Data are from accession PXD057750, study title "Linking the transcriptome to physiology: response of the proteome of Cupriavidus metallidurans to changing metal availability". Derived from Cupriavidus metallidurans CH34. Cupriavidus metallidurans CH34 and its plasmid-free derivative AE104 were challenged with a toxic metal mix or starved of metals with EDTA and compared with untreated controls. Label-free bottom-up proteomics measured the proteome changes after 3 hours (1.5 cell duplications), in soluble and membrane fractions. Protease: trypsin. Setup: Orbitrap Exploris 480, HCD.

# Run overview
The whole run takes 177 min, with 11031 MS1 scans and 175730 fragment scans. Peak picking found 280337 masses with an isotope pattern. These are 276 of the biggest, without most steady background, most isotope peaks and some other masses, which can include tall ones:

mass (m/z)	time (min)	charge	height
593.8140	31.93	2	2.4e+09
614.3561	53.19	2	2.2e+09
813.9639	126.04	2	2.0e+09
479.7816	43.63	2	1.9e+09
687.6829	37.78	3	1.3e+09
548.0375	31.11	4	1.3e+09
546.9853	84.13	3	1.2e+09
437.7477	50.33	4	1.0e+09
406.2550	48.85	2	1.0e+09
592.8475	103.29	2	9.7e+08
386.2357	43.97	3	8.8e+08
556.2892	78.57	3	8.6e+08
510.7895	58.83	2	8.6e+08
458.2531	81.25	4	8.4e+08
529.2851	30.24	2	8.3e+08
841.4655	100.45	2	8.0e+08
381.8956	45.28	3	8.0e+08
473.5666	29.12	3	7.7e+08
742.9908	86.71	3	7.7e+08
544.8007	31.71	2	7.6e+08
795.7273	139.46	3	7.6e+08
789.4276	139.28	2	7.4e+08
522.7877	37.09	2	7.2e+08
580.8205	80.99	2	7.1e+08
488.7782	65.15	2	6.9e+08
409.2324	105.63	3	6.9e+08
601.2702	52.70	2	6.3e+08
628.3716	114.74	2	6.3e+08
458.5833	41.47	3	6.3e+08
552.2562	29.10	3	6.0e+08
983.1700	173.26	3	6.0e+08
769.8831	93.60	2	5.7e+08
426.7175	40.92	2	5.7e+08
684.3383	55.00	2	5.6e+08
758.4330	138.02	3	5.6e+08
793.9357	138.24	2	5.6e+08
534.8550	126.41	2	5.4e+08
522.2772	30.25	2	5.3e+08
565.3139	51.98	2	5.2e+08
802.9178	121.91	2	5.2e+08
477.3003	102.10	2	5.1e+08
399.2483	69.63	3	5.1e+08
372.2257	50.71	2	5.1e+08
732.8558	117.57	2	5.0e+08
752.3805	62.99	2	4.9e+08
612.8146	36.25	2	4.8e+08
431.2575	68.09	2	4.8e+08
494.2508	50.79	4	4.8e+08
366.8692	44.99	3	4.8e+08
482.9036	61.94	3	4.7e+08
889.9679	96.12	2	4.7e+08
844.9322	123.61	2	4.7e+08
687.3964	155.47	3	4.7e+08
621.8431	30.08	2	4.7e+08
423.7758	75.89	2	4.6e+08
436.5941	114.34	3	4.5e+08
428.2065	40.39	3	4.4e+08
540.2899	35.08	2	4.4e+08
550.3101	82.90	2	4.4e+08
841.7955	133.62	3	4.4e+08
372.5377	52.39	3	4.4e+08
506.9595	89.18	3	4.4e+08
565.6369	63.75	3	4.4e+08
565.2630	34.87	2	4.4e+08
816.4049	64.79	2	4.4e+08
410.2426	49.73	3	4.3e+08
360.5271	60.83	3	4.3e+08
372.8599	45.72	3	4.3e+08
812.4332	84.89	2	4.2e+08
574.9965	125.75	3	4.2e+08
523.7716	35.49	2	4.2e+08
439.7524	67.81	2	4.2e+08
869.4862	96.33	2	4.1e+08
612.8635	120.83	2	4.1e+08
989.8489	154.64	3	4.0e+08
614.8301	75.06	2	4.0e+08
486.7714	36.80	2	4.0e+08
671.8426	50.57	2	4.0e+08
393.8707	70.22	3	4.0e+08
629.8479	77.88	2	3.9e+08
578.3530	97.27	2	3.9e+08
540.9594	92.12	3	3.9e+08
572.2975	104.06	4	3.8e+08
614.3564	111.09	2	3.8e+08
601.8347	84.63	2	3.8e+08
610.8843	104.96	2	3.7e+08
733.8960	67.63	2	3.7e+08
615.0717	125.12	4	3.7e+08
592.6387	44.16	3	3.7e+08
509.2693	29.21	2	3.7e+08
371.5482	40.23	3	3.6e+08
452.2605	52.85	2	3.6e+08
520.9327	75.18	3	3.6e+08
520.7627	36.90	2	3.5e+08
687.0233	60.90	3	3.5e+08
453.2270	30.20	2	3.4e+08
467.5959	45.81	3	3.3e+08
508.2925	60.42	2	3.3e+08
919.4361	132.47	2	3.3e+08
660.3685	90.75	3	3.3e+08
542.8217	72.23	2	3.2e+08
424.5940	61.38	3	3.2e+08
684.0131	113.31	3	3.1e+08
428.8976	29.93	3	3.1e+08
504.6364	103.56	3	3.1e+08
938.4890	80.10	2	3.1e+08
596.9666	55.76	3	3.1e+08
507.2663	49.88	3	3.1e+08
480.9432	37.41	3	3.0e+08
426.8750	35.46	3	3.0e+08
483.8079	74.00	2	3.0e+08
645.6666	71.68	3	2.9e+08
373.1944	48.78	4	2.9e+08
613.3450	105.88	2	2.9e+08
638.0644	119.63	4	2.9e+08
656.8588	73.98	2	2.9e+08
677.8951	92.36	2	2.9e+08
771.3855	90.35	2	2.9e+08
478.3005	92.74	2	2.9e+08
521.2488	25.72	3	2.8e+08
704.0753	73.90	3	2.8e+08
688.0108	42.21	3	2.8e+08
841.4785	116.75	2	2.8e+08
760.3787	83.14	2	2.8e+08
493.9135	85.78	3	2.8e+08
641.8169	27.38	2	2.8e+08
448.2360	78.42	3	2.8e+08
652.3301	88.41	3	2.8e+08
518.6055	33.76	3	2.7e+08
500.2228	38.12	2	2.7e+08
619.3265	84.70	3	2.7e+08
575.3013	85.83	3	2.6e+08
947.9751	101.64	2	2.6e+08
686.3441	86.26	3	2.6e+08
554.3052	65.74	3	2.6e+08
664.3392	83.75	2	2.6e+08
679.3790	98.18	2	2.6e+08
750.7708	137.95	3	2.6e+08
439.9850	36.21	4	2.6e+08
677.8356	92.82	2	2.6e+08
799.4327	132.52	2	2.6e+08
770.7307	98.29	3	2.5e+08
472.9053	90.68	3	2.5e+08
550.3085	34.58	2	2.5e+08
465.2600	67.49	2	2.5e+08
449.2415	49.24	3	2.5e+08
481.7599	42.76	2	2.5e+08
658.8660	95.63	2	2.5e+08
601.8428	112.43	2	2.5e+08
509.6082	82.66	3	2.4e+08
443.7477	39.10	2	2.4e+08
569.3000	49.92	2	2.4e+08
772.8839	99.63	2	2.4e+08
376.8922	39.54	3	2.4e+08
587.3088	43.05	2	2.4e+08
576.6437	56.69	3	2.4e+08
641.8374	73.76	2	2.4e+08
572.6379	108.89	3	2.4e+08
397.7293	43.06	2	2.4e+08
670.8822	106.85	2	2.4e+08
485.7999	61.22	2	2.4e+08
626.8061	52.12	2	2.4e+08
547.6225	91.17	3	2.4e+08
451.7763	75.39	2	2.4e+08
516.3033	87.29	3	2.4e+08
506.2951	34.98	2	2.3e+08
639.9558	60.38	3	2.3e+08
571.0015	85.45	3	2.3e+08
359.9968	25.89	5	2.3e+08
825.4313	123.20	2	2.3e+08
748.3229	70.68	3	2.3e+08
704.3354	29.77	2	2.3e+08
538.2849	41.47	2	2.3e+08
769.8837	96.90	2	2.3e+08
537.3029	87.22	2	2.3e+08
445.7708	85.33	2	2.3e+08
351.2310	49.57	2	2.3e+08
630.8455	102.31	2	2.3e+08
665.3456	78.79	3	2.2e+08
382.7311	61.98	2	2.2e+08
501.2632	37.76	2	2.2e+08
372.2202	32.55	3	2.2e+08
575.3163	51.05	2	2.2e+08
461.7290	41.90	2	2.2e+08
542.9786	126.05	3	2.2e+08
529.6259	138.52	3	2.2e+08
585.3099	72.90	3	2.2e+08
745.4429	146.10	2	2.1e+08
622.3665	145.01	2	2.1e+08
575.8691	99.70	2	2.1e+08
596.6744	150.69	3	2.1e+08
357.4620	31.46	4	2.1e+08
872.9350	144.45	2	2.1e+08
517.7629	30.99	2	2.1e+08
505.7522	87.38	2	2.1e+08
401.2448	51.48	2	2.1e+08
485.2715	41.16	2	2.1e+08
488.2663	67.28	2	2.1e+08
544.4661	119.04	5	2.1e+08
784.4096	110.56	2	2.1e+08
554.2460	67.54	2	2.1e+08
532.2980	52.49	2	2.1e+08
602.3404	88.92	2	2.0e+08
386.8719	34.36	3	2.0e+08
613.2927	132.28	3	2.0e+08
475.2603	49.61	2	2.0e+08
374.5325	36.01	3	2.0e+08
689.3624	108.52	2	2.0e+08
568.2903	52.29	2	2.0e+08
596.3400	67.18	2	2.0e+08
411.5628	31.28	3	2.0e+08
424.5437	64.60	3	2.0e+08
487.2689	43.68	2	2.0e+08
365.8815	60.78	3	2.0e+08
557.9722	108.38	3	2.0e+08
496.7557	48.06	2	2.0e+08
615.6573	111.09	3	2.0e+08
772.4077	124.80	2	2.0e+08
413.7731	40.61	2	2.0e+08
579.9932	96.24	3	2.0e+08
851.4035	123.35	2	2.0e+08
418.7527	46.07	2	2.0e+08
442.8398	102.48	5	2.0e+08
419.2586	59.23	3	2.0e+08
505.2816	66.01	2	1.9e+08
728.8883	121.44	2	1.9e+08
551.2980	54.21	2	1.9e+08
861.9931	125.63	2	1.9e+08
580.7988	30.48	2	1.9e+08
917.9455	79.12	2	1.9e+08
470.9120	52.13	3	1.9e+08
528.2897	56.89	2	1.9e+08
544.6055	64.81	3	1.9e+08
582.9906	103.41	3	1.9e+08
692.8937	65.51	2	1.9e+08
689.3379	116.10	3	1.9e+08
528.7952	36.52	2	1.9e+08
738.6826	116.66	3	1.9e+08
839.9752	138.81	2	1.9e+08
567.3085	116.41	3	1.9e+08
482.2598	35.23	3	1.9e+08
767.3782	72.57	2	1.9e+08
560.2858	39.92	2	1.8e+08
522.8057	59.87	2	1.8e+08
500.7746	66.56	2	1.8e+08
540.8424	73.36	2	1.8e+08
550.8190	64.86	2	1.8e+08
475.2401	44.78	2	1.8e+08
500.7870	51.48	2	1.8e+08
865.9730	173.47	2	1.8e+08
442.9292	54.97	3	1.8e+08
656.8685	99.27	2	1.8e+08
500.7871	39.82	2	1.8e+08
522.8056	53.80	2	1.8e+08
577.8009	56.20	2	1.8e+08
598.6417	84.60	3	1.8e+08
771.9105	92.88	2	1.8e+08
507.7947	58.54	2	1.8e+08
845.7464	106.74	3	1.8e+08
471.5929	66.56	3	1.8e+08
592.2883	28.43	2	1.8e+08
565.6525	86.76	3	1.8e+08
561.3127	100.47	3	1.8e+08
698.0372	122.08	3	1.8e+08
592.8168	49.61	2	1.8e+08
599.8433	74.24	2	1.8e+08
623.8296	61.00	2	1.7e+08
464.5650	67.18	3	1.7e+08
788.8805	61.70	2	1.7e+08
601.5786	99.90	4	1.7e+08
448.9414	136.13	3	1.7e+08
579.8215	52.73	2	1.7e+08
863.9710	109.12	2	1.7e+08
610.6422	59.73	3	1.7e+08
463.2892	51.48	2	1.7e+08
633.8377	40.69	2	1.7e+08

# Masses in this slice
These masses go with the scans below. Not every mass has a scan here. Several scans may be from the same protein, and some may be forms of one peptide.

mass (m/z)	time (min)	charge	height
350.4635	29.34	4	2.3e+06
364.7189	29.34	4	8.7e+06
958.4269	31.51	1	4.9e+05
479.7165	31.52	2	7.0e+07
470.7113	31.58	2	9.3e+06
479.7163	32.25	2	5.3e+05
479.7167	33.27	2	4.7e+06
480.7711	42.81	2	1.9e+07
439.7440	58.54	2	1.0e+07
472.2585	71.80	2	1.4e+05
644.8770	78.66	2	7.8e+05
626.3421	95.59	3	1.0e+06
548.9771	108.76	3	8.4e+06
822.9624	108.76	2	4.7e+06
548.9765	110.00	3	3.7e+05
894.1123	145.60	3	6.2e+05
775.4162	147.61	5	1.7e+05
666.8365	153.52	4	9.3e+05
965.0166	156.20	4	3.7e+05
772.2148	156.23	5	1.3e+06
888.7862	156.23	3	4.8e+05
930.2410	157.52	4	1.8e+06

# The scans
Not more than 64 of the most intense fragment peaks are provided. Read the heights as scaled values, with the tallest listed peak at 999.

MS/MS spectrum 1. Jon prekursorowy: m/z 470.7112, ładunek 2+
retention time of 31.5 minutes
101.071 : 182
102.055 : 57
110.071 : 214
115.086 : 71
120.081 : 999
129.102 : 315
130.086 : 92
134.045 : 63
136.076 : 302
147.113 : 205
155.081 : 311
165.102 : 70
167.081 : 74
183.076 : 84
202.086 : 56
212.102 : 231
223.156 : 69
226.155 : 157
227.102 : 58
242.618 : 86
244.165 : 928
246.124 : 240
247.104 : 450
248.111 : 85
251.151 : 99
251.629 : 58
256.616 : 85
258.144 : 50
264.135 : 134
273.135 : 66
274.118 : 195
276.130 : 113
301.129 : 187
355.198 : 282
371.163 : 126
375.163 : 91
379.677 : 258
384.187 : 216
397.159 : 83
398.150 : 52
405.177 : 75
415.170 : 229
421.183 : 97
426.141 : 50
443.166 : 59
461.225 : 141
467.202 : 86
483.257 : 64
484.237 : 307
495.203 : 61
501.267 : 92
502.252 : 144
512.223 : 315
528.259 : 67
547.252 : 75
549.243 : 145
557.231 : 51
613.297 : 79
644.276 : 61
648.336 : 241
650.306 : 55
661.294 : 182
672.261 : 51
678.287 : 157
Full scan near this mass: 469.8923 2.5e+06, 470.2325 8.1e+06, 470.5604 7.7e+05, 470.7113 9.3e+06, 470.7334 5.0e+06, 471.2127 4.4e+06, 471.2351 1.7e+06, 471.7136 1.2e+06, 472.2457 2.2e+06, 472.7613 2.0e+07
Annotation:
y1 +D 134.045
y3 +HI 384.187
y4 +Y 547.252
y5 +N 661.294
y6^2+ +P 379.677
b2 +(pyro)-EA 183.076
b5 +PNY 557.231
y6-NH3^2+ 371.163
a2 155.081
imm E 102.055
imm H 110.071
imm Y 136.076
Sequences that fit:
1) (pyro)-EAPNYHID: 0.70
Source protein: Inosine-5'-monophosphate dehydrogenase (guaB, Q1LND2), if the peptide is right

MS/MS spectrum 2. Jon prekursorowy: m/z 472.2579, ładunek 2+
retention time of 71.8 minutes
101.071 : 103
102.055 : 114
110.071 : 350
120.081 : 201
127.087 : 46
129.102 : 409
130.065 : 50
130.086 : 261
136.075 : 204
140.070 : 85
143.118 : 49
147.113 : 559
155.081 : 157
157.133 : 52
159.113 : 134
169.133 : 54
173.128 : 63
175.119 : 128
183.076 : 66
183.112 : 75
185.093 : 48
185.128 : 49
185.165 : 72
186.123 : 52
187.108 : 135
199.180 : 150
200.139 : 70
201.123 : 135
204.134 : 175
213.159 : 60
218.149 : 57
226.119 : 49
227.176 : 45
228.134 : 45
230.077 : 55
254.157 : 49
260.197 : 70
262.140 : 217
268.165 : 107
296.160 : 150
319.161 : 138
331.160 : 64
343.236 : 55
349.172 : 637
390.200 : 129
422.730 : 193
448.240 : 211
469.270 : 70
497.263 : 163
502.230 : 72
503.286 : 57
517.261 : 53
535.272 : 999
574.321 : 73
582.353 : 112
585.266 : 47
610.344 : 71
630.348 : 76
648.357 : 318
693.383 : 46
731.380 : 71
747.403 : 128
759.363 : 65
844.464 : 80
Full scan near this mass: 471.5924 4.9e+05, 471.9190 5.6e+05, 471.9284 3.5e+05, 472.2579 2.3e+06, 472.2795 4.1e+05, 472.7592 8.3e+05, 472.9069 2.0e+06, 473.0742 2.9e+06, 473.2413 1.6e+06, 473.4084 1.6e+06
Annotation:
y1 +K 147.113
y2 +D 262.140
y3 +S 349.172
y4 +V 448.240
y5 +S 535.272
y6 +L 648.357
b2 +(pyro)-QA 183.076
b3 +L 296.160
y1-H2O 129.102
y1-NH3 130.086
y3-H2O 331.160
y5-H2O 517.261
y6-H2O 630.348
a2 155.081
a3 268.165
int(AL-CO) 157.133
int(SV-CO) 159.113
int(LS-CO) 173.128
int(LS-H2O) 183.112
int(AL) 185.128
int(SV) 187.108
int(LL-CO) 199.180
int(LS) 201.123
int(LL) 227.176
imm Q 101.071
Sequences that fit:
1) (pyro)-QALLSVSDK: 0.99
Source protein: Bifunctional purine biosynthesis protein PurH (purH, Q1LRB3)

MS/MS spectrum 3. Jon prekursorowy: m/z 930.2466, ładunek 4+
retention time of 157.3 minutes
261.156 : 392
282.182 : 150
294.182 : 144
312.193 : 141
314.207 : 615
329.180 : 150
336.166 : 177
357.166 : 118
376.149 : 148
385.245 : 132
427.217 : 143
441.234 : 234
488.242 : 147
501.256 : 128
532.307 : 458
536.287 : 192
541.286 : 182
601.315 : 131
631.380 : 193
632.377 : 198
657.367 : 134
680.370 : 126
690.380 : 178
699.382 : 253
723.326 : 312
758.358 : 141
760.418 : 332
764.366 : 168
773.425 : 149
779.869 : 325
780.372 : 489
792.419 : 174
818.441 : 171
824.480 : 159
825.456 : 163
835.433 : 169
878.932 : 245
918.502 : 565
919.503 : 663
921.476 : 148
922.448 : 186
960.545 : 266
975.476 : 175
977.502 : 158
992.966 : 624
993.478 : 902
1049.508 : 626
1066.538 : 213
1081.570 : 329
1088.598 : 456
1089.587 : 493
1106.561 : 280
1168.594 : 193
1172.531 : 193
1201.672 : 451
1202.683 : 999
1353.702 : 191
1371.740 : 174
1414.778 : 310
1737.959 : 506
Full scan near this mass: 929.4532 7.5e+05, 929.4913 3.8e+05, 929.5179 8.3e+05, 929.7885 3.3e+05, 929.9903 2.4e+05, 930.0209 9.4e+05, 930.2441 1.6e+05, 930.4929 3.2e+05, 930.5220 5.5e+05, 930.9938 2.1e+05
Annotation:
y8 918.502
y9 +Y 1081.570
y9^2+ 541.286
b13^2+ 723.326
b14^2+ +I 779.869
b16^2+ +PT 878.932
b18^2+ +ID 992.966
b19^2+ +L 1049.508
y6-NH3 657.367
y6-NH3^2+ 329.180
y24-NH3^2+ 1353.702
int(IPT-H2O) 294.182
int(IPT) 312.193
int(PTID) 427.217
b14^2+ isotope 780.372
y8 isotope 919.503
Sequences that fit:
1) DLPEHM(ox)AALAEHNIPTIDLLVVNLYPFQQTVAK selected as M+1: 0.50
Source protein: Bifunctional purine biosynthesis protein PurH (purH, Q1LRB3), if the peptide is right

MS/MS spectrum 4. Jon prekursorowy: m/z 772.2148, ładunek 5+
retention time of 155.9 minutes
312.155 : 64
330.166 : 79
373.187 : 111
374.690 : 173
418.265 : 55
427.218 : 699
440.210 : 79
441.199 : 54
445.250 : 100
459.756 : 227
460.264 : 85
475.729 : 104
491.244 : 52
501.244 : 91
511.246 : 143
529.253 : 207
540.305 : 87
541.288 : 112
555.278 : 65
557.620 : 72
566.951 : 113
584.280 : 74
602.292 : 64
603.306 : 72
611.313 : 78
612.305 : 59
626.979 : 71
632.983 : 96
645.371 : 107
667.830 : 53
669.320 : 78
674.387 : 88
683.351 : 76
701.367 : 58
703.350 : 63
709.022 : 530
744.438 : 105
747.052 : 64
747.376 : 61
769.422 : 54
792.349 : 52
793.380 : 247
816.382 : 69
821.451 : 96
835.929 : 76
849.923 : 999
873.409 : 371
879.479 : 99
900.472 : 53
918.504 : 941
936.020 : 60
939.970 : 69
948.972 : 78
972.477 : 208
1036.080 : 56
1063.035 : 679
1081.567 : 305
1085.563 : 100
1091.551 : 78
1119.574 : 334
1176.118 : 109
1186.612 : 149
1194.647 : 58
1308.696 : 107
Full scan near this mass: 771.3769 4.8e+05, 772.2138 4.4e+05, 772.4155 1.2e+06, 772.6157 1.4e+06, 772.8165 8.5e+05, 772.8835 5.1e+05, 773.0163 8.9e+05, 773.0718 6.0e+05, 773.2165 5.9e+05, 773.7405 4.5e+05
Annotation:
y4 418.265
y6 +QQ 674.387
y7 +F 821.451
y8 +P 918.504
y8^2+ 459.756
y9 +Y 1081.567
y9^2+ 541.288
y10 +L 1194.647
y11 +N 1308.696
b5 611.313
b6^2+ +H 374.690
b7^2+ +M 440.210
b8^2+ +A 475.729
b9^2+ +A 511.246
b11^2+ +LA 603.306
b12^2+ +E 667.830
b13^3+ +H 491.244
b14^2+ +N 793.380
b14^3+ 529.253
b15^2+ +I 849.923
b15^3+ 566.951
b17^2+ +PT 948.972
b17^3+ 632.983
b19^2+ +ID 1063.035
b19^3+ 709.022
b20^2+ +L 1119.574
b21^2+ +L 1176.118
b17-H2O^2+ 939.970
int(TID-H2O) 312.155
int(TID) 330.166
int(PFQ) 373.187
int(PTID) 427.218
int(PFQQ) 501.244
int(PTIDL) 540.305
int(PFQQT) 602.292
Sequences that fit:
1) RDLPEHMAALAEHNIPTIDLLVVNLYPFQQTVAK: 0.99
Source protein: Bifunctional purine biosynthesis protein PurH (purH, Q1LRB3)
Further peaks fit a co-eluting peptide: GDSVTLVGFGSFSSGK (2+), giving y7 669.320, y9 873.409, y10 972.477, y11 1085.563, y12 1186.612

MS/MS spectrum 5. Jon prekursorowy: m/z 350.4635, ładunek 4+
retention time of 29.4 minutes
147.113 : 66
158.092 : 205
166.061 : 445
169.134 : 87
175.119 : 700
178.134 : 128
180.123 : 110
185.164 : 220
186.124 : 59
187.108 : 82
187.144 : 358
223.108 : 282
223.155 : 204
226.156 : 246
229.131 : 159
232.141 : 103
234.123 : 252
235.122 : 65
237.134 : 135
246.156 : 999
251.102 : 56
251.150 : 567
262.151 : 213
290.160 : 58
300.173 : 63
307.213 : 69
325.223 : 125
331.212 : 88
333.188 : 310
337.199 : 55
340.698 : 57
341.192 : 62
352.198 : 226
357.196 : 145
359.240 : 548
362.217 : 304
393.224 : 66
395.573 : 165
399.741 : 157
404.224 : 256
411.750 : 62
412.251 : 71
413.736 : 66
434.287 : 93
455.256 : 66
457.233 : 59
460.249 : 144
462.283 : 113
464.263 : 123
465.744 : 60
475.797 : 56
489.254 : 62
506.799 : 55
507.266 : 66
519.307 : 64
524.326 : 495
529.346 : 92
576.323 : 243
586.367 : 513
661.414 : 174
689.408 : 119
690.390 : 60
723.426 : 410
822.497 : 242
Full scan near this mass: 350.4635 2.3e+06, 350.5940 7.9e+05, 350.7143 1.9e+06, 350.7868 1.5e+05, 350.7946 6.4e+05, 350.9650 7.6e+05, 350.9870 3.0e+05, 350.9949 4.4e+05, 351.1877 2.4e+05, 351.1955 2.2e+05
Annotation:
y1 +R 175.119
y2 +A 246.156
y3 +L 359.240
y3^2+ 180.123
y5 +GI 529.346
y6 +G 586.367
y7 +H 723.426
y7^2+ 362.217
y8 +V 822.497
y8^2+ 411.750
y9^2+ +K 475.797
y10^2+ +P 524.326
y11^3+ +H 395.573
b3 +TLH 352.198
b9^2+ 464.263
y1-NH3 158.092
y2-NH3 229.131
b9-H2O^2+ 455.256
a2 187.144
int(LH-CO) 223.155
int(PK) 226.156
int(VH) 237.134
int(LH) 251.150
int(PKV) 325.223
int(HPKV) 462.283
int(PKVHG) 519.307
int(PKVHGG) 576.323
Sequences that fit:
1) TLHPKVHGGILAR: 0.99
Source protein: Bifunctional purine biosynthesis protein PurH (purH, Q1LRB3)

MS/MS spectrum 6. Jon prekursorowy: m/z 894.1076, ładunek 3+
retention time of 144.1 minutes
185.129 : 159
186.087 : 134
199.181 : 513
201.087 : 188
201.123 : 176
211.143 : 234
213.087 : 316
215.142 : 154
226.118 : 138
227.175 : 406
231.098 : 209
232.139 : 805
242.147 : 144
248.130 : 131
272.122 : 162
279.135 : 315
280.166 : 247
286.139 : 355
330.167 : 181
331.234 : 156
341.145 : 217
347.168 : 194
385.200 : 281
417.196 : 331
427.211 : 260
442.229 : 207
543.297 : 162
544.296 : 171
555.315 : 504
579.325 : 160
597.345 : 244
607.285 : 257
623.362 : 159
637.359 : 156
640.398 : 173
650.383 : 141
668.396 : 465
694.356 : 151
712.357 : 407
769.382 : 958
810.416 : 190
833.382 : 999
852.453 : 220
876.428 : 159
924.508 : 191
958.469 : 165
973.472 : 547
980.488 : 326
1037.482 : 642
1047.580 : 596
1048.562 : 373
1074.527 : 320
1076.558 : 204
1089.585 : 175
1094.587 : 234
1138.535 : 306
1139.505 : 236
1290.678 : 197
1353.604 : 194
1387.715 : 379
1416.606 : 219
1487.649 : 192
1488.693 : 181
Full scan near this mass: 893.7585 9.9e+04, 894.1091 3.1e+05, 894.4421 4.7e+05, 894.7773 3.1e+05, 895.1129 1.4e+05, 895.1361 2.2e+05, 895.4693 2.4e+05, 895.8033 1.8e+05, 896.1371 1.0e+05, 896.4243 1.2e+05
Annotation:
y2 +GR 232.139
y3 +D 347.168
y5 +M(ox)L 607.285
y7 +PE 833.382
y7^2+ 417.196
y9 +GF 1037.482
y10 +T 1138.535
y12 +DY 1416.606
y13 +A 1487.649
b2 +LL 227.175
b6 555.315
b7 +L 668.396
y7-CH4SO 769.382
y9-CH4SO 973.472
y10-CH4SO 1074.527
b7-H2O 650.383
a2 199.181
int(AEA) 272.122
int(VAD) 286.139
int(VTE) 330.167
Sequences that fit:
1) LLAEAGLPVTEVADYTGFPEM(ox)LDGR: 0.90
Source protein: Bifunctional purine biosynthesis protein PurH (purH, Q1LRB3)

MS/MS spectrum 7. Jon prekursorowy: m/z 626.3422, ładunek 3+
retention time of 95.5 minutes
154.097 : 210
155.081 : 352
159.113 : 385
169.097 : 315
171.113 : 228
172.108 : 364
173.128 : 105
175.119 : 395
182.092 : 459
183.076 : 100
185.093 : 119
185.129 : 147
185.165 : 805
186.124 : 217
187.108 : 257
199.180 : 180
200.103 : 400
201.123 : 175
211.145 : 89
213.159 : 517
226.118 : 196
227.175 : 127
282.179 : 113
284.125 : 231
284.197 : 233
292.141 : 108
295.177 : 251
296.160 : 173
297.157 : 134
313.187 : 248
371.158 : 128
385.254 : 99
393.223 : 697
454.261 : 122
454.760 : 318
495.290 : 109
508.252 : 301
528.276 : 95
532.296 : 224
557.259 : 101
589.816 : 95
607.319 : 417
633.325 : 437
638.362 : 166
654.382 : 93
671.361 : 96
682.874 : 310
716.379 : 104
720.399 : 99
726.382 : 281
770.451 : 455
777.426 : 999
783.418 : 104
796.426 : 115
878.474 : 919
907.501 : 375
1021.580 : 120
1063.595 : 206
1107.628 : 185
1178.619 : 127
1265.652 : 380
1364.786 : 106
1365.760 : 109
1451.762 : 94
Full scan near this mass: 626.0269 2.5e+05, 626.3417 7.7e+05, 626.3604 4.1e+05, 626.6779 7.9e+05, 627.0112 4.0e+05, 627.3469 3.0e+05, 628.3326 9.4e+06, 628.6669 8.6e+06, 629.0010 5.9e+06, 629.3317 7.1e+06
Annotation:
y1 +R 175.119
y3 +FA 393.223
y4 +D 508.252
y5 +V 607.319
y6 +I 720.399
y7 +G 777.426
y8 +T 878.474
y9 +K(cam) 1063.595
y9^2+ 532.296
y10 +D 1178.619
y10^2+ 589.816
y11 +S 1265.652
y11^2+ 633.325
y12^2+ +V 682.874
y13 +S 1451.762
y13^2+ 726.382
b2 +QA 200.103
b3 +L 313.187
b2-H2O 182.092
b2-NH3 183.076
b3-H2O 295.177
b3-NH3 296.160
b5-H2O 495.290
b8-H2O 796.426
a2 172.108
int(SV-CO) 159.113
int(SV-H2O) 169.097
int(GI) 171.113
int(LS-CO) 173.128
int(AL) 185.129
int(IV-CO) 185.165
int(SV) 187.108
int(LL-CO) 199.180
int(LS) 201.123
int(IV) 213.159
int(LL) 227.175
Sequences that fit:
1) QALLSVSDK(cam)TGIVDFAR: 0.90
Source protein: Bifunctional purine biosynthesis protein PurH (purH, Q1LRB3)

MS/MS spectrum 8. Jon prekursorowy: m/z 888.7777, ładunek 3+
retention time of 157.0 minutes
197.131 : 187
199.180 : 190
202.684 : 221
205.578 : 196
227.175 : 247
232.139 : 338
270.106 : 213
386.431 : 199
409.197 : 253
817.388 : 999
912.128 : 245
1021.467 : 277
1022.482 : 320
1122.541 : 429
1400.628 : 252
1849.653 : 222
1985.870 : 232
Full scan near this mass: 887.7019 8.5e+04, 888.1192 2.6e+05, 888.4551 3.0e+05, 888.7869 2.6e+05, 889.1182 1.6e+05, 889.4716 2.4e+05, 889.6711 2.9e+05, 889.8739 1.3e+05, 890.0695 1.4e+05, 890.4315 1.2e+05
Relative to scan 6, this peptide measures about 15.99 Da lighter. The peaks in common include scan 6's b2 and y2. Shifted by that mass, divided by the ion's charge: scan 6's y7 to 817.388, y7^2+ to 409.197, y10 to 1122.541, y12 to 1400.628.
Annotation:
y2 +GR 232.139
y7 817.388
y7^2+ 409.197
y9 +GF 1021.467
y10 +T 1122.541
y12 +DY 1400.628
b2 +LL 227.175
a2 199.180
Sequences that fit:
1) LLAEAGLPVTEVADYTGFPEMLDGR: 0.90
Source protein: Bifunctional purine biosynthesis protein PurH (purH, Q1LRB3)

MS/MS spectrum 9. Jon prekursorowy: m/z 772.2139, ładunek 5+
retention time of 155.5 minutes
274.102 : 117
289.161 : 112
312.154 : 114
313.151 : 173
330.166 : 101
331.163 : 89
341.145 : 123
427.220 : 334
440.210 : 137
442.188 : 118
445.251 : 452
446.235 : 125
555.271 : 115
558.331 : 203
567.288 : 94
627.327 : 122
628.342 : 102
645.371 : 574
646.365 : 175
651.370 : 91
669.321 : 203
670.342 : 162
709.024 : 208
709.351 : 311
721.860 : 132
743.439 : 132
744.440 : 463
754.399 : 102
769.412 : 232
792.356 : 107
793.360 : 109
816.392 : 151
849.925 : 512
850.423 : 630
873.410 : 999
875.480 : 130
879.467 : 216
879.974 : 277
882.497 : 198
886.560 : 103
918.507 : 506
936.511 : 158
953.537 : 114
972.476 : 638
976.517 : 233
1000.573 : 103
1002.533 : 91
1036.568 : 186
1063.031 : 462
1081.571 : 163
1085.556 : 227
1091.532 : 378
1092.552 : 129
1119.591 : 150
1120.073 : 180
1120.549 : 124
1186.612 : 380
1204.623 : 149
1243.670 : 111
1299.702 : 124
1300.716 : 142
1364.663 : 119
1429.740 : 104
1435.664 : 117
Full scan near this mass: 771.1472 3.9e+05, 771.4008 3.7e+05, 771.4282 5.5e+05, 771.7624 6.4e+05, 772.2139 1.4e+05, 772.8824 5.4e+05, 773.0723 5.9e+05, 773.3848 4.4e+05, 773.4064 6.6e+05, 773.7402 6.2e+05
Same precursor as scan 4 and at about the same time. Shared peaks include scan 4's b7^2+, b15^2+, b19^2+, b19^3+, y8 and y9.
Annotation:
y8 918.507
y9 +Y 1081.571
b7^2+ 440.210
b15^2+ 849.925
b19^2+ 1063.031
b19^3+ 709.024
b15^2+ isotope 850.423
Sequences that fit:
1) RDLPEHMAALAEHNIPTIDLLVVNLYPFQQTVAK: 0.60
Source protein: Bifunctional purine biosynthesis protein PurH (purH, Q1LRB3), if the peptide is right
Further peaks fit a co-eluting peptide: GDSVTLVGFGSFSSGK (2+), giving y7 669.321, y8 816.392, y9 873.410, y10 972.476, y12 1186.612

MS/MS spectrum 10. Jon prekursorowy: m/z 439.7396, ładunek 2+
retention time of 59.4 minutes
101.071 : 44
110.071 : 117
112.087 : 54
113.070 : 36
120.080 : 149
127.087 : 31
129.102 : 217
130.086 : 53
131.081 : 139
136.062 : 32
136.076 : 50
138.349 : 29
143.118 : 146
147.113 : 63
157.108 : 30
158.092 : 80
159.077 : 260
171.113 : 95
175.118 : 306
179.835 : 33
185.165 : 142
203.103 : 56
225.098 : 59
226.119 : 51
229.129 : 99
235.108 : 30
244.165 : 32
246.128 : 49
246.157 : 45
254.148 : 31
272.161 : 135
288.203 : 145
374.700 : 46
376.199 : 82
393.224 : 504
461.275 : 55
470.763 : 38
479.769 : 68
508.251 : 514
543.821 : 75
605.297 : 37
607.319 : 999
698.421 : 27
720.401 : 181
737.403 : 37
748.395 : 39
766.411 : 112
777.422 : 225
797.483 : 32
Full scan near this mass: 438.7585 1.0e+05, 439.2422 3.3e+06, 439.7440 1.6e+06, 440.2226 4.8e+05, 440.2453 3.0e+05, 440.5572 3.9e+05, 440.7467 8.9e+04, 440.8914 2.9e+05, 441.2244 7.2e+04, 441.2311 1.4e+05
Relative to scan 7, this peptide measures about 998.54 Da lighter. Recurring here: scan 7's y1, y3, y4, y5, y6 and y7.
Annotation:
y1 +R 175.118
y2 +A 246.157
y3 +F 393.224
y4 +D 508.251
y5 +V 607.319
y6 +I 720.401
y7 +G 777.422
b2 +TG 159.077
b3 +I 272.161
y1-H2O 157.108
y1-NH3 158.092
y2-NH3 229.129
y3-NH3 376.199
b3-H2O 254.148
a2 131.081
a3 244.165
int(GI-CO) 143.118
int(GI) 171.113
imm R-NH3 112.087
imm F 120.080
Sequences that fit:
1) TGIVDFAR: 0.99
Source protein: Bifunctional purine biosynthesis protein PurH (purH, Q1LRB3)

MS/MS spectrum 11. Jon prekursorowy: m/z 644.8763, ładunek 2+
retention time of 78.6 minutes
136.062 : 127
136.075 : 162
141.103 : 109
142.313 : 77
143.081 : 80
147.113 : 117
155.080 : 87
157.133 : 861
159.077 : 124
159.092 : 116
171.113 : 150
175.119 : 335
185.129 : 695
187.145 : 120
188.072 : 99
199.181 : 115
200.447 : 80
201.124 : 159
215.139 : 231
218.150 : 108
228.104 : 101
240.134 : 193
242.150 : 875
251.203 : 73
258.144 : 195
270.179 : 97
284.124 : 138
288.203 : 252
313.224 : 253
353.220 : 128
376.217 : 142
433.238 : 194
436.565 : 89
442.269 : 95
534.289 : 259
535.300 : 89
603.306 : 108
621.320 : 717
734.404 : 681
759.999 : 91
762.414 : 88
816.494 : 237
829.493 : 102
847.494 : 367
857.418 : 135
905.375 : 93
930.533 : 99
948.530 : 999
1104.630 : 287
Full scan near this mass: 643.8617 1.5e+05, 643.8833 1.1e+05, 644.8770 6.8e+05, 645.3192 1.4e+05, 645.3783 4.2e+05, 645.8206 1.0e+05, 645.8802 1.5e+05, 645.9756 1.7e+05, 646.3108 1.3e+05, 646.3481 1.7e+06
Annotation:
y1 +K 147.113
y2 +A 218.150
y4 +GT 376.217
y5 +G 433.238
y6 +T 534.289
y7 +S 621.320
y8 +L 734.404
y9 +L 847.494
y10 +T 948.530
y12 +GV 1104.630
b2 +AL 185.129
b3 +G 242.150
b5 +VT 442.269
y2-NH3 201.124
y7-H2O 603.306
y10-H2O 930.533
a2 157.133
int(TG) 159.077
int(LG) 171.113
int(TL-CO) 187.145
int(TL) 215.139
int(GVT-H2O) 240.134
int(GVT) 258.144
int(LGV) 270.179
Sequences that fit:
1) ALGVTLLSTGGTAK: 0.99
Source protein: Bifunctional purine biosynthesis protein PurH (purH, Q1LRB3)

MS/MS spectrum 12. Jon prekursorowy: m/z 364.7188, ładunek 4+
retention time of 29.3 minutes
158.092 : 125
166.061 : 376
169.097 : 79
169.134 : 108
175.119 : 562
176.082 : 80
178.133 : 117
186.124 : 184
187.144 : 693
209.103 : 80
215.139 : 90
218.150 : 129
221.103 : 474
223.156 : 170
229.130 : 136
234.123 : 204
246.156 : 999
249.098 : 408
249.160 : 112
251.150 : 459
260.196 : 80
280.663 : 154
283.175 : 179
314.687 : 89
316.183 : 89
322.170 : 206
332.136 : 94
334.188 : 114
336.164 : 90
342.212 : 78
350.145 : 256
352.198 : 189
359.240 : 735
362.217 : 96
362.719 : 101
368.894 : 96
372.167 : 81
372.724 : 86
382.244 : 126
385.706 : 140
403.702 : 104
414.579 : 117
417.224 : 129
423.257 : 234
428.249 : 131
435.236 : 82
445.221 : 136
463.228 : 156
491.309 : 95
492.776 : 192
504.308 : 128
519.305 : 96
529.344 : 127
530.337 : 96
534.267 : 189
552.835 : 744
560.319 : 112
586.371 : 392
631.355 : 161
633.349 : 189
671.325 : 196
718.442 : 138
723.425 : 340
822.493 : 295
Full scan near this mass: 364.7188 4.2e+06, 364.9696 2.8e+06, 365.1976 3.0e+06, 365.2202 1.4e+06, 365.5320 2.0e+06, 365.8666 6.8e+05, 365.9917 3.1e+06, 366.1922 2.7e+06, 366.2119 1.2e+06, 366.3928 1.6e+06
Compared with scan 5, this peptide measures about 57.02 Da heavier. Recurring here: scan 5's y1, y2, y3, y5, y6, y7, y7^2+ and y8. Moved by the same mass, divided by the ion's charge: that scan's b9^2+ to 492.776, y9^2+ to 504.308, y10^2+ to 552.835, y11^3+ to 414.579.
Annotation:
y1 +R 175.119
y2 +A 246.156
y3 +L 359.240
y5 +GI 529.344
y6 +G 586.371
y7 +H 723.425
y7^2+ 362.217
y8 +V 822.493
y9^2+ +K(cam) 504.308
y10^2+ +P 552.835
y10^3+ 368.894
y11^3+ +H 414.579
b2 +TL 215.139
b3 +H 352.198
b9^2+ 492.776
y1-NH3 158.092
y2-NH3 229.130
y3-NH3 342.212
b3-H2O 334.188
a2 187.144
int(LH-CO) 223.156
int(LH) 251.150
int(PK(cam)) 283.175
int(PK(cam)V) 382.244
int(HPK(cam)V) 519.305
int(PK(cam)VHGG) 633.349
Sequences that fit:
1) TLHPK(cam)VHGGILAR: 0.90
Source protein: Bifunctional purine biosynthesis protein PurH (purH, Q1LRB3)

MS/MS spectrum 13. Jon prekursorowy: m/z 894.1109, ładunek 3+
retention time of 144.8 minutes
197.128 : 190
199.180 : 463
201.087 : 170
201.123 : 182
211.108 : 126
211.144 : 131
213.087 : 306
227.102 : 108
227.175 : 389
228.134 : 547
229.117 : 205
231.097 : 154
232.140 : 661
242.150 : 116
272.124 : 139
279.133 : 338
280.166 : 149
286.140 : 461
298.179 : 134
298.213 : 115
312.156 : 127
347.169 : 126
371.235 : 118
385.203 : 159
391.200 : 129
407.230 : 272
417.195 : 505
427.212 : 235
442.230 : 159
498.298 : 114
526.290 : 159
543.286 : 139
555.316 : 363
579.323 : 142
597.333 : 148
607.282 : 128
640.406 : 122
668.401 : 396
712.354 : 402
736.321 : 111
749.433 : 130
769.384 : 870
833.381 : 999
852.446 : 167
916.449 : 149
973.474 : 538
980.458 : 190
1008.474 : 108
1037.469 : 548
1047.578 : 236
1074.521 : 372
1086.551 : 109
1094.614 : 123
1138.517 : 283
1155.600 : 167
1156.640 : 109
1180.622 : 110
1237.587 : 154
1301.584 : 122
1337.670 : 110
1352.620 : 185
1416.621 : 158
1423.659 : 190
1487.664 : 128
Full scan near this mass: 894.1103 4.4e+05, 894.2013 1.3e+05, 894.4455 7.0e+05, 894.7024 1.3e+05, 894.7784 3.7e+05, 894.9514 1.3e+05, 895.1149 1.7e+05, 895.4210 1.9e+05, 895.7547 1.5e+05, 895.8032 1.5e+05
Same precursor as scan 6. Shared peaks include scan 6's y3, y5, y7, y7^2+, y9, y10, y12 and y13.
Annotation:
y2 +GR 232.140
y3 +D 347.169
y5 +M(ox)L 607.282
y6 +E 736.321
y7 +P 833.381
y7^2+ 417.195
y8 +F 980.458
y9 +G 1037.469
y10 +T 1138.517
y11 +Y 1301.584
y12 +D 1416.621
y13 +A 1487.664
b2 +LL 227.175
b3 +A 298.213
b5 +EA 498.298
b6 +G 555.316
b7 +L 668.401
b11 1094.614
y5-CH4SO 543.286
y7-CH4SO 769.384
y8-CH4SO 916.449
y9-CH4SO 973.474
y10-CH4SO 1074.521
y11-CH4SO 1237.587
y12-CH4SO 1352.620
y13-CH4SO 1423.659
a2 199.180
a7 640.406
int(AGL) 242.150
int(AEA) 272.124
int(PVT-H2O) 280.166
int(VAD) 286.140
int(PVT) 298.179
int(PVTEV) 526.290
Sequences that fit:
1) LLAEAGLPVTEVADYTGFPEM(ox)LDGR: 0.99
Source protein: Bifunctional purine biosynthesis protein PurH (purH, Q1LRB3)

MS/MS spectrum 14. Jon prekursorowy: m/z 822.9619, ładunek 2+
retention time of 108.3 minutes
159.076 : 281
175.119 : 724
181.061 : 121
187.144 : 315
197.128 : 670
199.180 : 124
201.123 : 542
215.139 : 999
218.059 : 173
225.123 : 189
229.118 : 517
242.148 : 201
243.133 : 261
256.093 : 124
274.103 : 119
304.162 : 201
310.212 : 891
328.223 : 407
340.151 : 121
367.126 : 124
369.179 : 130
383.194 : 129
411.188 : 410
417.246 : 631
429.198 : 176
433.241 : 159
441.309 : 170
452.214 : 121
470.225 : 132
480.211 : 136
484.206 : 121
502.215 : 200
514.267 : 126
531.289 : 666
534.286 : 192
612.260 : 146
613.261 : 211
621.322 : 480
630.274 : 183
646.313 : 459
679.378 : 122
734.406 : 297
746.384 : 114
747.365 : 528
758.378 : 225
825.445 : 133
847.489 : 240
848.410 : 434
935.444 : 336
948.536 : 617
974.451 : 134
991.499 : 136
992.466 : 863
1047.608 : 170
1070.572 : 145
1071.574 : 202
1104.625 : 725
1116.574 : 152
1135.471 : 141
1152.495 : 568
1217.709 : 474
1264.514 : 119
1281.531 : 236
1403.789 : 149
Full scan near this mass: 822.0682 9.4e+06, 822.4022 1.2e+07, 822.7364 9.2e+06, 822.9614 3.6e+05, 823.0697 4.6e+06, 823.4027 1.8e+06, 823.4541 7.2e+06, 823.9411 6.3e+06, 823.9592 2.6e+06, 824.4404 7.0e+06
Compared with scan 11, this peptide measures about 356.17 Da heavier. The peaks in common include scan 11's y5, y6, y7, y8, y9, y10 and y12.
Annotation:
y5 433.241
y6 +T 534.286
y7 +S 621.322
y8 +L 734.406
y9 +L 847.489
y10 +T 948.536
y11 +V 1047.608
y12 +G 1104.625
y13 +L 1217.709
b2 +EL 243.133
y2-NH3 201.123
b2-H2O 225.123
b3-NH3 340.151
b4-NH3 411.188
b7-H2O 679.378
a2 215.139
int(ALG) 242.148
int(TLL-H2O) 310.212
int(TLL) 328.223
Sequences that fit:
1) ELNALGVTLLSTGGTAK: 0.99
Source protein: Bifunctional purine biosynthesis protein PurH (purH, Q1LRB3)

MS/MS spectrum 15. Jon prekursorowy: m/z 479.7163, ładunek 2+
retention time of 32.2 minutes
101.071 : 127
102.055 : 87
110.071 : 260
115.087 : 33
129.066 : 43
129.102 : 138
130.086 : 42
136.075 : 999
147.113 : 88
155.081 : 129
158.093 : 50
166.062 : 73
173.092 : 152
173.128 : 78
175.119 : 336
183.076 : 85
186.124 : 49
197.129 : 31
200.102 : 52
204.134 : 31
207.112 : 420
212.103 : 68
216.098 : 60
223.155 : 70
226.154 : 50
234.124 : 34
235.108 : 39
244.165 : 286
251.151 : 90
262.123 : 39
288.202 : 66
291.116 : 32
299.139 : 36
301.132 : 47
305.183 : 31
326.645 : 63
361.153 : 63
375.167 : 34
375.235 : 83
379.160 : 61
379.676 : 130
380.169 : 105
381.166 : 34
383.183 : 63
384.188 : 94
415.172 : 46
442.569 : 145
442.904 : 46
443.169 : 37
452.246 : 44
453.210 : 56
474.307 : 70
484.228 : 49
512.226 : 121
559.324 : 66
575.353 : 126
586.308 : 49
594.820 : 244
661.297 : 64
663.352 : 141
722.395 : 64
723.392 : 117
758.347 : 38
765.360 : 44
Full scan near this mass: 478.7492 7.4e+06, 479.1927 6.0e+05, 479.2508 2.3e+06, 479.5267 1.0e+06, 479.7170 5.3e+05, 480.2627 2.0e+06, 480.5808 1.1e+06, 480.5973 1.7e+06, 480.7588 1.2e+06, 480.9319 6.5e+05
Annotation:
y3 +HID 384.188
y5 +NY 661.297
y6 +P 758.347
y6^2+ 379.676
b2-H2O 183.076
a1 102.055
a2 173.092
int(PNY) 375.167
int(NYH) 415.172
int(PNYH) 512.226
imm H 110.071
imm Y 136.075
Sequences that fit:
1) EAPNYHID: 0.30
Source protein: Inosine-5'-monophosphate dehydrogenase (guaB, Q1LND2), if the peptide is right
Further peaks fit a co-eluting peptide: LHNRDEVTVSLR (3+), giving y1 175.119, b2 251.151, y2 288.202, y3 375.235, y4 474.307, y5 575.353, b6 765.360

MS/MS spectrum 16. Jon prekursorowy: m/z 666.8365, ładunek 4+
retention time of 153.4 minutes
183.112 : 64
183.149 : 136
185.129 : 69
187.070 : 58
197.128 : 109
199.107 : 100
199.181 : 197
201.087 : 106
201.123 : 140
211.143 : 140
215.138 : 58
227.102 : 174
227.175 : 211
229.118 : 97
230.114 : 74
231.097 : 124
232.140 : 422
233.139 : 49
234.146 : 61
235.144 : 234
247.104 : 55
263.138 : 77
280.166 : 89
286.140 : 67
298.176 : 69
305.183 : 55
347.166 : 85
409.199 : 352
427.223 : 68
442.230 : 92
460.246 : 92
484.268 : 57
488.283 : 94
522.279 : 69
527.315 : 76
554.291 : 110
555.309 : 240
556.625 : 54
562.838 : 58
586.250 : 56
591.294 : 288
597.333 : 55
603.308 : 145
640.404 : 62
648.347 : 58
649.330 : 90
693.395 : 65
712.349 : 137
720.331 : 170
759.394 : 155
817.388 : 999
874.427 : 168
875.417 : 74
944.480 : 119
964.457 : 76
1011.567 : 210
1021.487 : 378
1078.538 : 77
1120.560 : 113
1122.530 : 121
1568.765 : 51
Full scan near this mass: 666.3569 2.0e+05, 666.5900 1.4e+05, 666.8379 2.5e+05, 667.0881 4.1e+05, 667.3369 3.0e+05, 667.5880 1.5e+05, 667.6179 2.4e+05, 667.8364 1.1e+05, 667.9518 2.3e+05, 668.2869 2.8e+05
Same neutral mass as scan 8, at another charge, but 4 min earlier. Recurring here: scan 8's b2, y2, y7, y7^2+, y9 and y10.
Annotation:
y2 +GR 232.140
y3 +D 347.166
y4 +L 460.246
y5 +M 591.294
y6 +E 720.331
y7 +P 817.388
y7^2+ 409.199
y8 +F 964.457
y9 +G 1021.487
y10 +T 1122.530
b2 +LL 227.175
b6 555.309
a2 199.181
a6 527.315
int(VT-H2O) 183.112
int(LP-CO) 183.149
int(LA) 185.129
int(AD) 187.070
int(PV) 197.128
int(PE-CO) 199.107
int(AE) 201.087
int(VT) 201.123
int(LP) 211.143
int(PE) 227.102
int(EV) 229.118
int(TE) 231.097
int(PVT-H2O) 280.166
int(VAD) 286.140
int(PVT) 298.176
int(PEMLD) 586.250
Sequences that fit:
1) LLAEAGLPVTEVADYTGFPEMLDGR: 0.90
Source protein: Bifunctional purine biosynthesis protein PurH (purH, Q1LRB3)

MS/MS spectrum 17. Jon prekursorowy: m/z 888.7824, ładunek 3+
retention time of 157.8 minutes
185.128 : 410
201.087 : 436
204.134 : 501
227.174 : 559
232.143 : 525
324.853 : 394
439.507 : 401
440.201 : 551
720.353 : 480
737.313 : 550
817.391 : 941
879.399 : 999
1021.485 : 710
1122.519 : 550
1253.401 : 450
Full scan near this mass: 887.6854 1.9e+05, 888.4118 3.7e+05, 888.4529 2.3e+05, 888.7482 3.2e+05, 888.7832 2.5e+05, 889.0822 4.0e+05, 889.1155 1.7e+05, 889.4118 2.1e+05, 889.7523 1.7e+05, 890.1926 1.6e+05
Same neutral mass as scan 16, at another charge, but 4 min later. Recurring here: scan 16's b2, y2, y7, y9 and y10.
Annotation:
y2 +GR 232.143
y7 817.391
y9 +GF 1021.485
y10 +T 1122.519
b2 +LL 227.174
Sequences that fit:
1) LLAEAGLPVTEVADYTGFPEMLDGR: 0.60
Source protein: Bifunctional purine biosynthesis protein PurH (purH, Q1LRB3), if the peptide is right

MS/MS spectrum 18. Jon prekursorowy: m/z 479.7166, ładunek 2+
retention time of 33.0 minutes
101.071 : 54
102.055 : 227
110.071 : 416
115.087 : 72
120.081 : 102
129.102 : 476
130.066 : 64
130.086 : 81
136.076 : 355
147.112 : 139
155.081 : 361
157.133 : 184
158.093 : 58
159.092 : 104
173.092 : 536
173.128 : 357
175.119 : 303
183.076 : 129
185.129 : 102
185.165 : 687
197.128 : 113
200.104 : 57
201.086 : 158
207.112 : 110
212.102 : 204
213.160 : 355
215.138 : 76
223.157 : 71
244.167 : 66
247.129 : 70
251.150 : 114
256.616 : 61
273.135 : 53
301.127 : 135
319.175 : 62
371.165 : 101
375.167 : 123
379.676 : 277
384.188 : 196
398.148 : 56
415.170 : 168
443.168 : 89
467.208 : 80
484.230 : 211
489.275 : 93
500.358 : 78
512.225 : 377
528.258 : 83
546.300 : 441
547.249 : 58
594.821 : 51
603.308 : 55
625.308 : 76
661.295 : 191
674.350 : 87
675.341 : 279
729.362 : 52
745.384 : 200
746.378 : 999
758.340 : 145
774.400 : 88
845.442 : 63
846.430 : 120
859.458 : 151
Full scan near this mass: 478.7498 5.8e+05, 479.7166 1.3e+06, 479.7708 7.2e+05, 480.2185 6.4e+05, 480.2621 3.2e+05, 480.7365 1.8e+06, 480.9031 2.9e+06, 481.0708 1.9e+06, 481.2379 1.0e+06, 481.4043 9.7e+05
Annotation:
y2 +ID 247.129
y3 +H 384.188
y4 +Y 547.249
y5 +N 661.295
y6 +P 758.340
y6^2+ 379.676
b2 +EA 201.086
y6-NH3^2+ 371.165
b2-H2O 183.076
a1 102.055
a2 173.092
int(PNY) 375.167
int(NYH) 415.170
int(PNYH) 512.225
int(NYHI) 528.258
int(PNYHI) 625.308
imm H 110.071
imm Y 136.076
Sequences that fit:
1) EAPNYHID: 0.85
Source protein: Inosine-5'-monophosphate dehydrogenase (guaB, Q1LND2)
Further peaks fit a co-eluting peptide: VLAEGGLGSR (2+), giving y1 175.119, b2 213.160, y5 489.275, y6 546.300, y7 675.341, y8 746.378, y9 859.458

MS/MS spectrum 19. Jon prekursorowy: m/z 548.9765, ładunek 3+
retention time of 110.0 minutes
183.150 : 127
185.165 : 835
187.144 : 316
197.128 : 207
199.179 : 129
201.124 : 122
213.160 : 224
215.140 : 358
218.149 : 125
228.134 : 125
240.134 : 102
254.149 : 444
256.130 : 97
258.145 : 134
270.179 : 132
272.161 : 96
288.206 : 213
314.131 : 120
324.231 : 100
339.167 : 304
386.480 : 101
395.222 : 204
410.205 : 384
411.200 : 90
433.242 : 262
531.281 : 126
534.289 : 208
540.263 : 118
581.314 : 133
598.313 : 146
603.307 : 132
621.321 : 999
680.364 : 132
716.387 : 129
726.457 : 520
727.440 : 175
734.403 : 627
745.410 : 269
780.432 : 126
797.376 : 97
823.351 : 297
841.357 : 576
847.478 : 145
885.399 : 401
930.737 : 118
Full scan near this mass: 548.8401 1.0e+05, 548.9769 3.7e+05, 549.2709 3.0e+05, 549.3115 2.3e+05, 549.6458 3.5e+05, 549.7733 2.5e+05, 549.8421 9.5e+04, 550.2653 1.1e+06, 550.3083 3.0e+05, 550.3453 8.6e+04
The same neutral mass as scan 14, in a different charge state, but 2 min later. The peaks in common include scan 14's y5, y6, y7, y8 and y9.
Annotation:
y2 +AK 218.149
y5 +GGT 433.242
y6 +T 534.289
y7 +S 621.321
y8 +L 734.403
y9 +L 847.478
b6 598.313
y2-NH3 201.124
y7-H2O 603.307
y8-H2O 716.387
b3-H2O 339.167
b4-H2O 410.205
b7-NH3 680.364
b8-H2O 780.432
a2 215.140
int(GVT-H2O) 240.134
int(GVT) 258.145
int(LGV) 270.179
Sequences that fit:
1) ELNALGVTLLSTGGTAK: 0.90
Source protein: Bifunctional purine biosynthesis protein PurH (purH, Q1LRB3)

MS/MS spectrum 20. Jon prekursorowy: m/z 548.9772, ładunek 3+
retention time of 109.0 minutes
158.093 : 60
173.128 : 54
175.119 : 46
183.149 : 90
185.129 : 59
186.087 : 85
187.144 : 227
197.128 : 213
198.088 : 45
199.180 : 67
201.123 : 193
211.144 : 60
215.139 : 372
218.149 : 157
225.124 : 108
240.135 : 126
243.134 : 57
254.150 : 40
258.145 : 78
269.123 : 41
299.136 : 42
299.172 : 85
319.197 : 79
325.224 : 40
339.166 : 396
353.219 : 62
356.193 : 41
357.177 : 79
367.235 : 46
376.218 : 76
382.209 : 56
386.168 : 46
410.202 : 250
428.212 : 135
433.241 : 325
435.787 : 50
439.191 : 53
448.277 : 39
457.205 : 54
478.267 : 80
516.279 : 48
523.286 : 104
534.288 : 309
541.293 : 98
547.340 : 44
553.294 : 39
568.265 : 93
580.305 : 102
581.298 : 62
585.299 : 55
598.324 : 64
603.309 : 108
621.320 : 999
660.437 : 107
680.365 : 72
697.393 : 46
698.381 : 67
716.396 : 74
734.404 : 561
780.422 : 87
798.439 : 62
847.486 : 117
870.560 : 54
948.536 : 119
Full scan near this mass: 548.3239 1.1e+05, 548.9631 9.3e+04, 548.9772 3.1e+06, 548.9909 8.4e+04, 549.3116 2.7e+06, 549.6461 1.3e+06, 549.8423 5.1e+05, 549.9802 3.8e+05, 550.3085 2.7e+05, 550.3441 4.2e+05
Same neutral mass as scan 14, in a different charge state. Recurring here: scan 14's b2, y5, y6, y7, y8, y9 and y10.
Annotation:
y2 +AK 218.149
y3 +T 319.197
y4 +G 376.218
y5 +G 433.241
y6 +T 534.288
y7 +S 621.320
y8 +L 734.404
y9 +L 847.486
y10 +T 948.536
b2 +EL 243.134
b3 +N 357.177
b4 +A 428.212
b5 +L 541.293
b6 +G 598.324
b7 +V 697.393
b8 +T 798.439
y2-NH3 201.123
y6-H2O 516.279
y7-H2O 603.309
y8-H2O 716.396
b2-H2O 225.124
b3-H2O 339.166
b4-H2O 410.202
b5-H2O 523.286
b6-H2O 580.305
b6-NH3 581.298
b7-NH3 680.365
b8-H2O 780.422
a2 215.139
int(NA-CO) 158.093
int(AL) 185.129
int(NA) 186.087
int(GVT-H2O) 240.135
int(GVT) 258.145
int(LNA) 299.172
int(NALG) 356.193
Sequences that fit:
1) ELNALGVTLLSTGGTAK: 0.99
Source protein: Bifunctional purine biosynthesis protein PurH (purH, Q1LRB3)

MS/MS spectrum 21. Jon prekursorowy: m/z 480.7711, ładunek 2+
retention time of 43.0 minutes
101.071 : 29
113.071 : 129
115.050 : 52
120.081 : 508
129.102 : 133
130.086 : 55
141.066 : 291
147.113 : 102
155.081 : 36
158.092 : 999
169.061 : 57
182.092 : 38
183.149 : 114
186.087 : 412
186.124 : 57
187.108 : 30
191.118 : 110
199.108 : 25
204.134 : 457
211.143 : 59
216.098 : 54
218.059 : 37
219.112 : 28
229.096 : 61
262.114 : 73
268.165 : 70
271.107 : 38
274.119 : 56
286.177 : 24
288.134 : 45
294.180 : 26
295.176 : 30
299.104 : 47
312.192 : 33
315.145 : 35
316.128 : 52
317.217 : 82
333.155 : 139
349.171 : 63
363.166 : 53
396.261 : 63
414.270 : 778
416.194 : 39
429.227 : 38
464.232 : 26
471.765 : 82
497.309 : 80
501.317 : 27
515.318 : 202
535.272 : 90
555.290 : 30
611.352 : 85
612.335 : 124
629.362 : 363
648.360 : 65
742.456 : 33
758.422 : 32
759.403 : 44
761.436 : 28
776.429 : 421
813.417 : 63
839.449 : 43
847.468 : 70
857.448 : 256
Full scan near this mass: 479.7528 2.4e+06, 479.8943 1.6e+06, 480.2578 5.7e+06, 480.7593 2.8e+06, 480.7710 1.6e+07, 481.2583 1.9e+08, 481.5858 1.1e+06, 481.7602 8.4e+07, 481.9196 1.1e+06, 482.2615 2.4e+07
Against scan 2, the neutral mass is about 17.03 Da heavier. Recurring here: that scan's y1, y3, y5 and y6.
Annotation:
y1 +K 147.113
y3 +SD 349.171
y5 +SV 535.272
y6 +L 648.360
y7 +L 761.436
y1-H2O 129.102
y1-NH3 130.086
b2-H2O 182.092
b3-H2O 295.176
a1 101.071
parent-H2O^2+ 471.765
Sequences that fit:
1) QALLSVSDK: 0.90
Source protein: Bifunctional purine biosynthesis protein PurH (purH, Q1LRB3)
Further peaks fit a co-eluting peptide: NAFNTPIGK (2+), giving b2 186.087, y2 204.134, y3 317.217, b3 333.155, y4 414.270, y5 515.318, y6 629.362, y7 776.429, y8 847.468

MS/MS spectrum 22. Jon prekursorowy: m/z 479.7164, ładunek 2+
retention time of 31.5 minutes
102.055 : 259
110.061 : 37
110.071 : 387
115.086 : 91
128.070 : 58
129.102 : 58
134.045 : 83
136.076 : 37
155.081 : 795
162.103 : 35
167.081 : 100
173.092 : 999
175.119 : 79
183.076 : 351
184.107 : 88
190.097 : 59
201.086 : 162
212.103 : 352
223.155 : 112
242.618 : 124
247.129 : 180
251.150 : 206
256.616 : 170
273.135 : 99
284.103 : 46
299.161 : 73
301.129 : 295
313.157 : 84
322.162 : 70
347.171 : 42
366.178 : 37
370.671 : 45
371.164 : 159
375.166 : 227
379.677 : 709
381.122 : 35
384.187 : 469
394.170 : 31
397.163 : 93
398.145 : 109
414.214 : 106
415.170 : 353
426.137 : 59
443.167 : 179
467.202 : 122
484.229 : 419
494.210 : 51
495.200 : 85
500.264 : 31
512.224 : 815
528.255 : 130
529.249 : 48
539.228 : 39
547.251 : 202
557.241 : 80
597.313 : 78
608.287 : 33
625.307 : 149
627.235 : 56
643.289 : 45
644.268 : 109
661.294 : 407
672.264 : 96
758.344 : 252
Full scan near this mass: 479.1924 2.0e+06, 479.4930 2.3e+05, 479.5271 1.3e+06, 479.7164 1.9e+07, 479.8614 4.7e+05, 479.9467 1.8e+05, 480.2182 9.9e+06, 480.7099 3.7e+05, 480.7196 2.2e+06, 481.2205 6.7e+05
The same precursor as scan 18, but 2 min earlier. Shared peaks include that scan's b2, y2, y3, y4, y5, y6 and y6^2+.
Annotation:
y1 +D 134.045
y2 +I 247.129
y3 +H 384.187
y4 +Y 547.251
y5 +N 661.294
y6 +P 758.344
y6^2+ 379.677
b2 +EA 201.086
y3-H2O 366.178
y5-H2O 643.289
y5-NH3 644.268
y6-H2O^2+ 370.671
y6-NH3^2+ 371.164
b2-H2O 183.076
b4-H2O 394.170
a1 102.055
a2 173.092
int(PN-CO) 184.107
int(PN) 212.103
int(HI-CO) 223.155
int(HI) 251.150
int(YH-CO) 273.135
int(YH) 301.129
int(PNY) 375.166
int(YHI) 414.214
int(NYH) 415.170
int(PNYH) 512.224
int(NYHI) 528.255
int(PNYHI) 625.307
imm H 110.071
imm Y 136.076
Sequences that fit:
1) EAPNYHID: 0.98
Source protein: Inosine-5'-monophosphate dehydrogenase (guaB, Q1LND2)

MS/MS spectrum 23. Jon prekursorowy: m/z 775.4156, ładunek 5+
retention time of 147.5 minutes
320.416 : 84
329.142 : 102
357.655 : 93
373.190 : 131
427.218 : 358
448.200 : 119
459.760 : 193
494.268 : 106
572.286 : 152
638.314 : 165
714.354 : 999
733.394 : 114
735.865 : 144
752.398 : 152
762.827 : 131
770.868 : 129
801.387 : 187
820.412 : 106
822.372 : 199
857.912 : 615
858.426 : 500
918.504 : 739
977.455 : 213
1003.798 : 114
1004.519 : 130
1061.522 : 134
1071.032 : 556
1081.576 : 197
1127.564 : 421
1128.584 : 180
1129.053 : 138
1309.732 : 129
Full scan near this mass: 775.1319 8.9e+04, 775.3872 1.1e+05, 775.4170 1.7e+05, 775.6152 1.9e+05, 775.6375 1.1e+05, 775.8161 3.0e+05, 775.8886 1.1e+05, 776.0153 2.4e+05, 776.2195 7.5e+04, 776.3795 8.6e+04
Against scan 4, the neutral mass is about 16.00 Da heavier. Recurring here: that scan's y8, y8^2+ and y9. Moved by the same mass, divided by the ion's charge: that scan's b14^2+ to 801.387, b15^2+ to 857.912, b15^3+ to 572.286, b17^3+ to 638.314, b19^2+ to 1071.032.
Annotation:
y8 918.504
y8^2+ 459.760
y9 +Y 1081.576
b7^2+ 448.200
b14^2+ 801.387
b15^2+ +I 857.912
b15^3+ 572.286
b17^3+ +PT 638.314
b19^2+ +ID 1071.032
b19^3+ 714.354
b20^2+ +L 1127.564
b18-H2O^2+ 1004.519
int(PFQ) 373.190
int(PTID) 427.218
Sequences that fit:
1) RDLPEHM(ox)AALAEHNIPTIDLLVVNLYPFQQTVAK: 0.60
Source protein: Bifunctional purine biosynthesis protein PurH (purH, Q1LRB3), if the peptide is right

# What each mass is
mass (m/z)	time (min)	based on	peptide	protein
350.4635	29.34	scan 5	TLHPKVHGGILAR	purH
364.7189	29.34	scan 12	TLHPK(cam)VHGGILAR	purH
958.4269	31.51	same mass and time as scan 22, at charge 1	EAPNYHID	guaB
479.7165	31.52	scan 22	EAPNYHID	guaB
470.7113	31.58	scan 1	(pyro)-EAPNYHID (uncertain)	guaB, if the peptide is right
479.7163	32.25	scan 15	EAPNYHID (only a guess)	guaB, if the peptide is right
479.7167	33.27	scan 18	EAPNYHID	guaB
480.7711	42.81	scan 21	QALLSVSDK	purH
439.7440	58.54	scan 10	TGIVDFAR	purH
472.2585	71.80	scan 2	(pyro)-QALLSVSDK	purH
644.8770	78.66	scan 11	ALGVTLLSTGGTAK	purH
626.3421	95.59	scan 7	QALLSVSDK(cam)TGIVDFAR	purH
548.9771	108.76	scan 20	ELNALGVTLLSTGGTAK	purH
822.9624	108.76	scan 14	ELNALGVTLLSTGGTAK	purH
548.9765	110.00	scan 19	ELNALGVTLLSTGGTAK	purH
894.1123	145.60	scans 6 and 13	LLAEAGLPVTEVADYTGFPEM(ox)LDGR	purH
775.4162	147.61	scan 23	RDLPEHM(ox)AALAEHNIPTIDLLVVNLYPFQQTVAK (uncertain)	purH, if the peptide is right
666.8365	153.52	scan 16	LLAEAGLPVTEVADYTGFPEMLDGR	purH
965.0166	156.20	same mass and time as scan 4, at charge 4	RDLPEHMAALAEHNIPTIDLLVVNLYPFQQTVAK	purH
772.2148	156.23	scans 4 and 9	RDLPEHMAALAEHNIPTIDLLVVNLYPFQQTVAK	purH
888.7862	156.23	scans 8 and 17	LLAEAGLPVTEVADYTGFPEMLDGR	purH
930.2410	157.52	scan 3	DLPEHM(ox)AALAEHNIPTIDLLVVNLYPFQQTVAK selected as M+1 (uncertain)	purH, if the peptide is right

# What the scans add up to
- Scans 2, 4, 5, 6, 7, 8, 10, 11, 12, 13, 14, 16, 19, 20 and 21: 8 peptides of Bifunctional purine biosynthesis protein PurH (purH, Q1LRB3). These scans cover residues 4-62 and 65-111 of its 524 residues. Scans 3, 9, 17 and 23 may belong here too.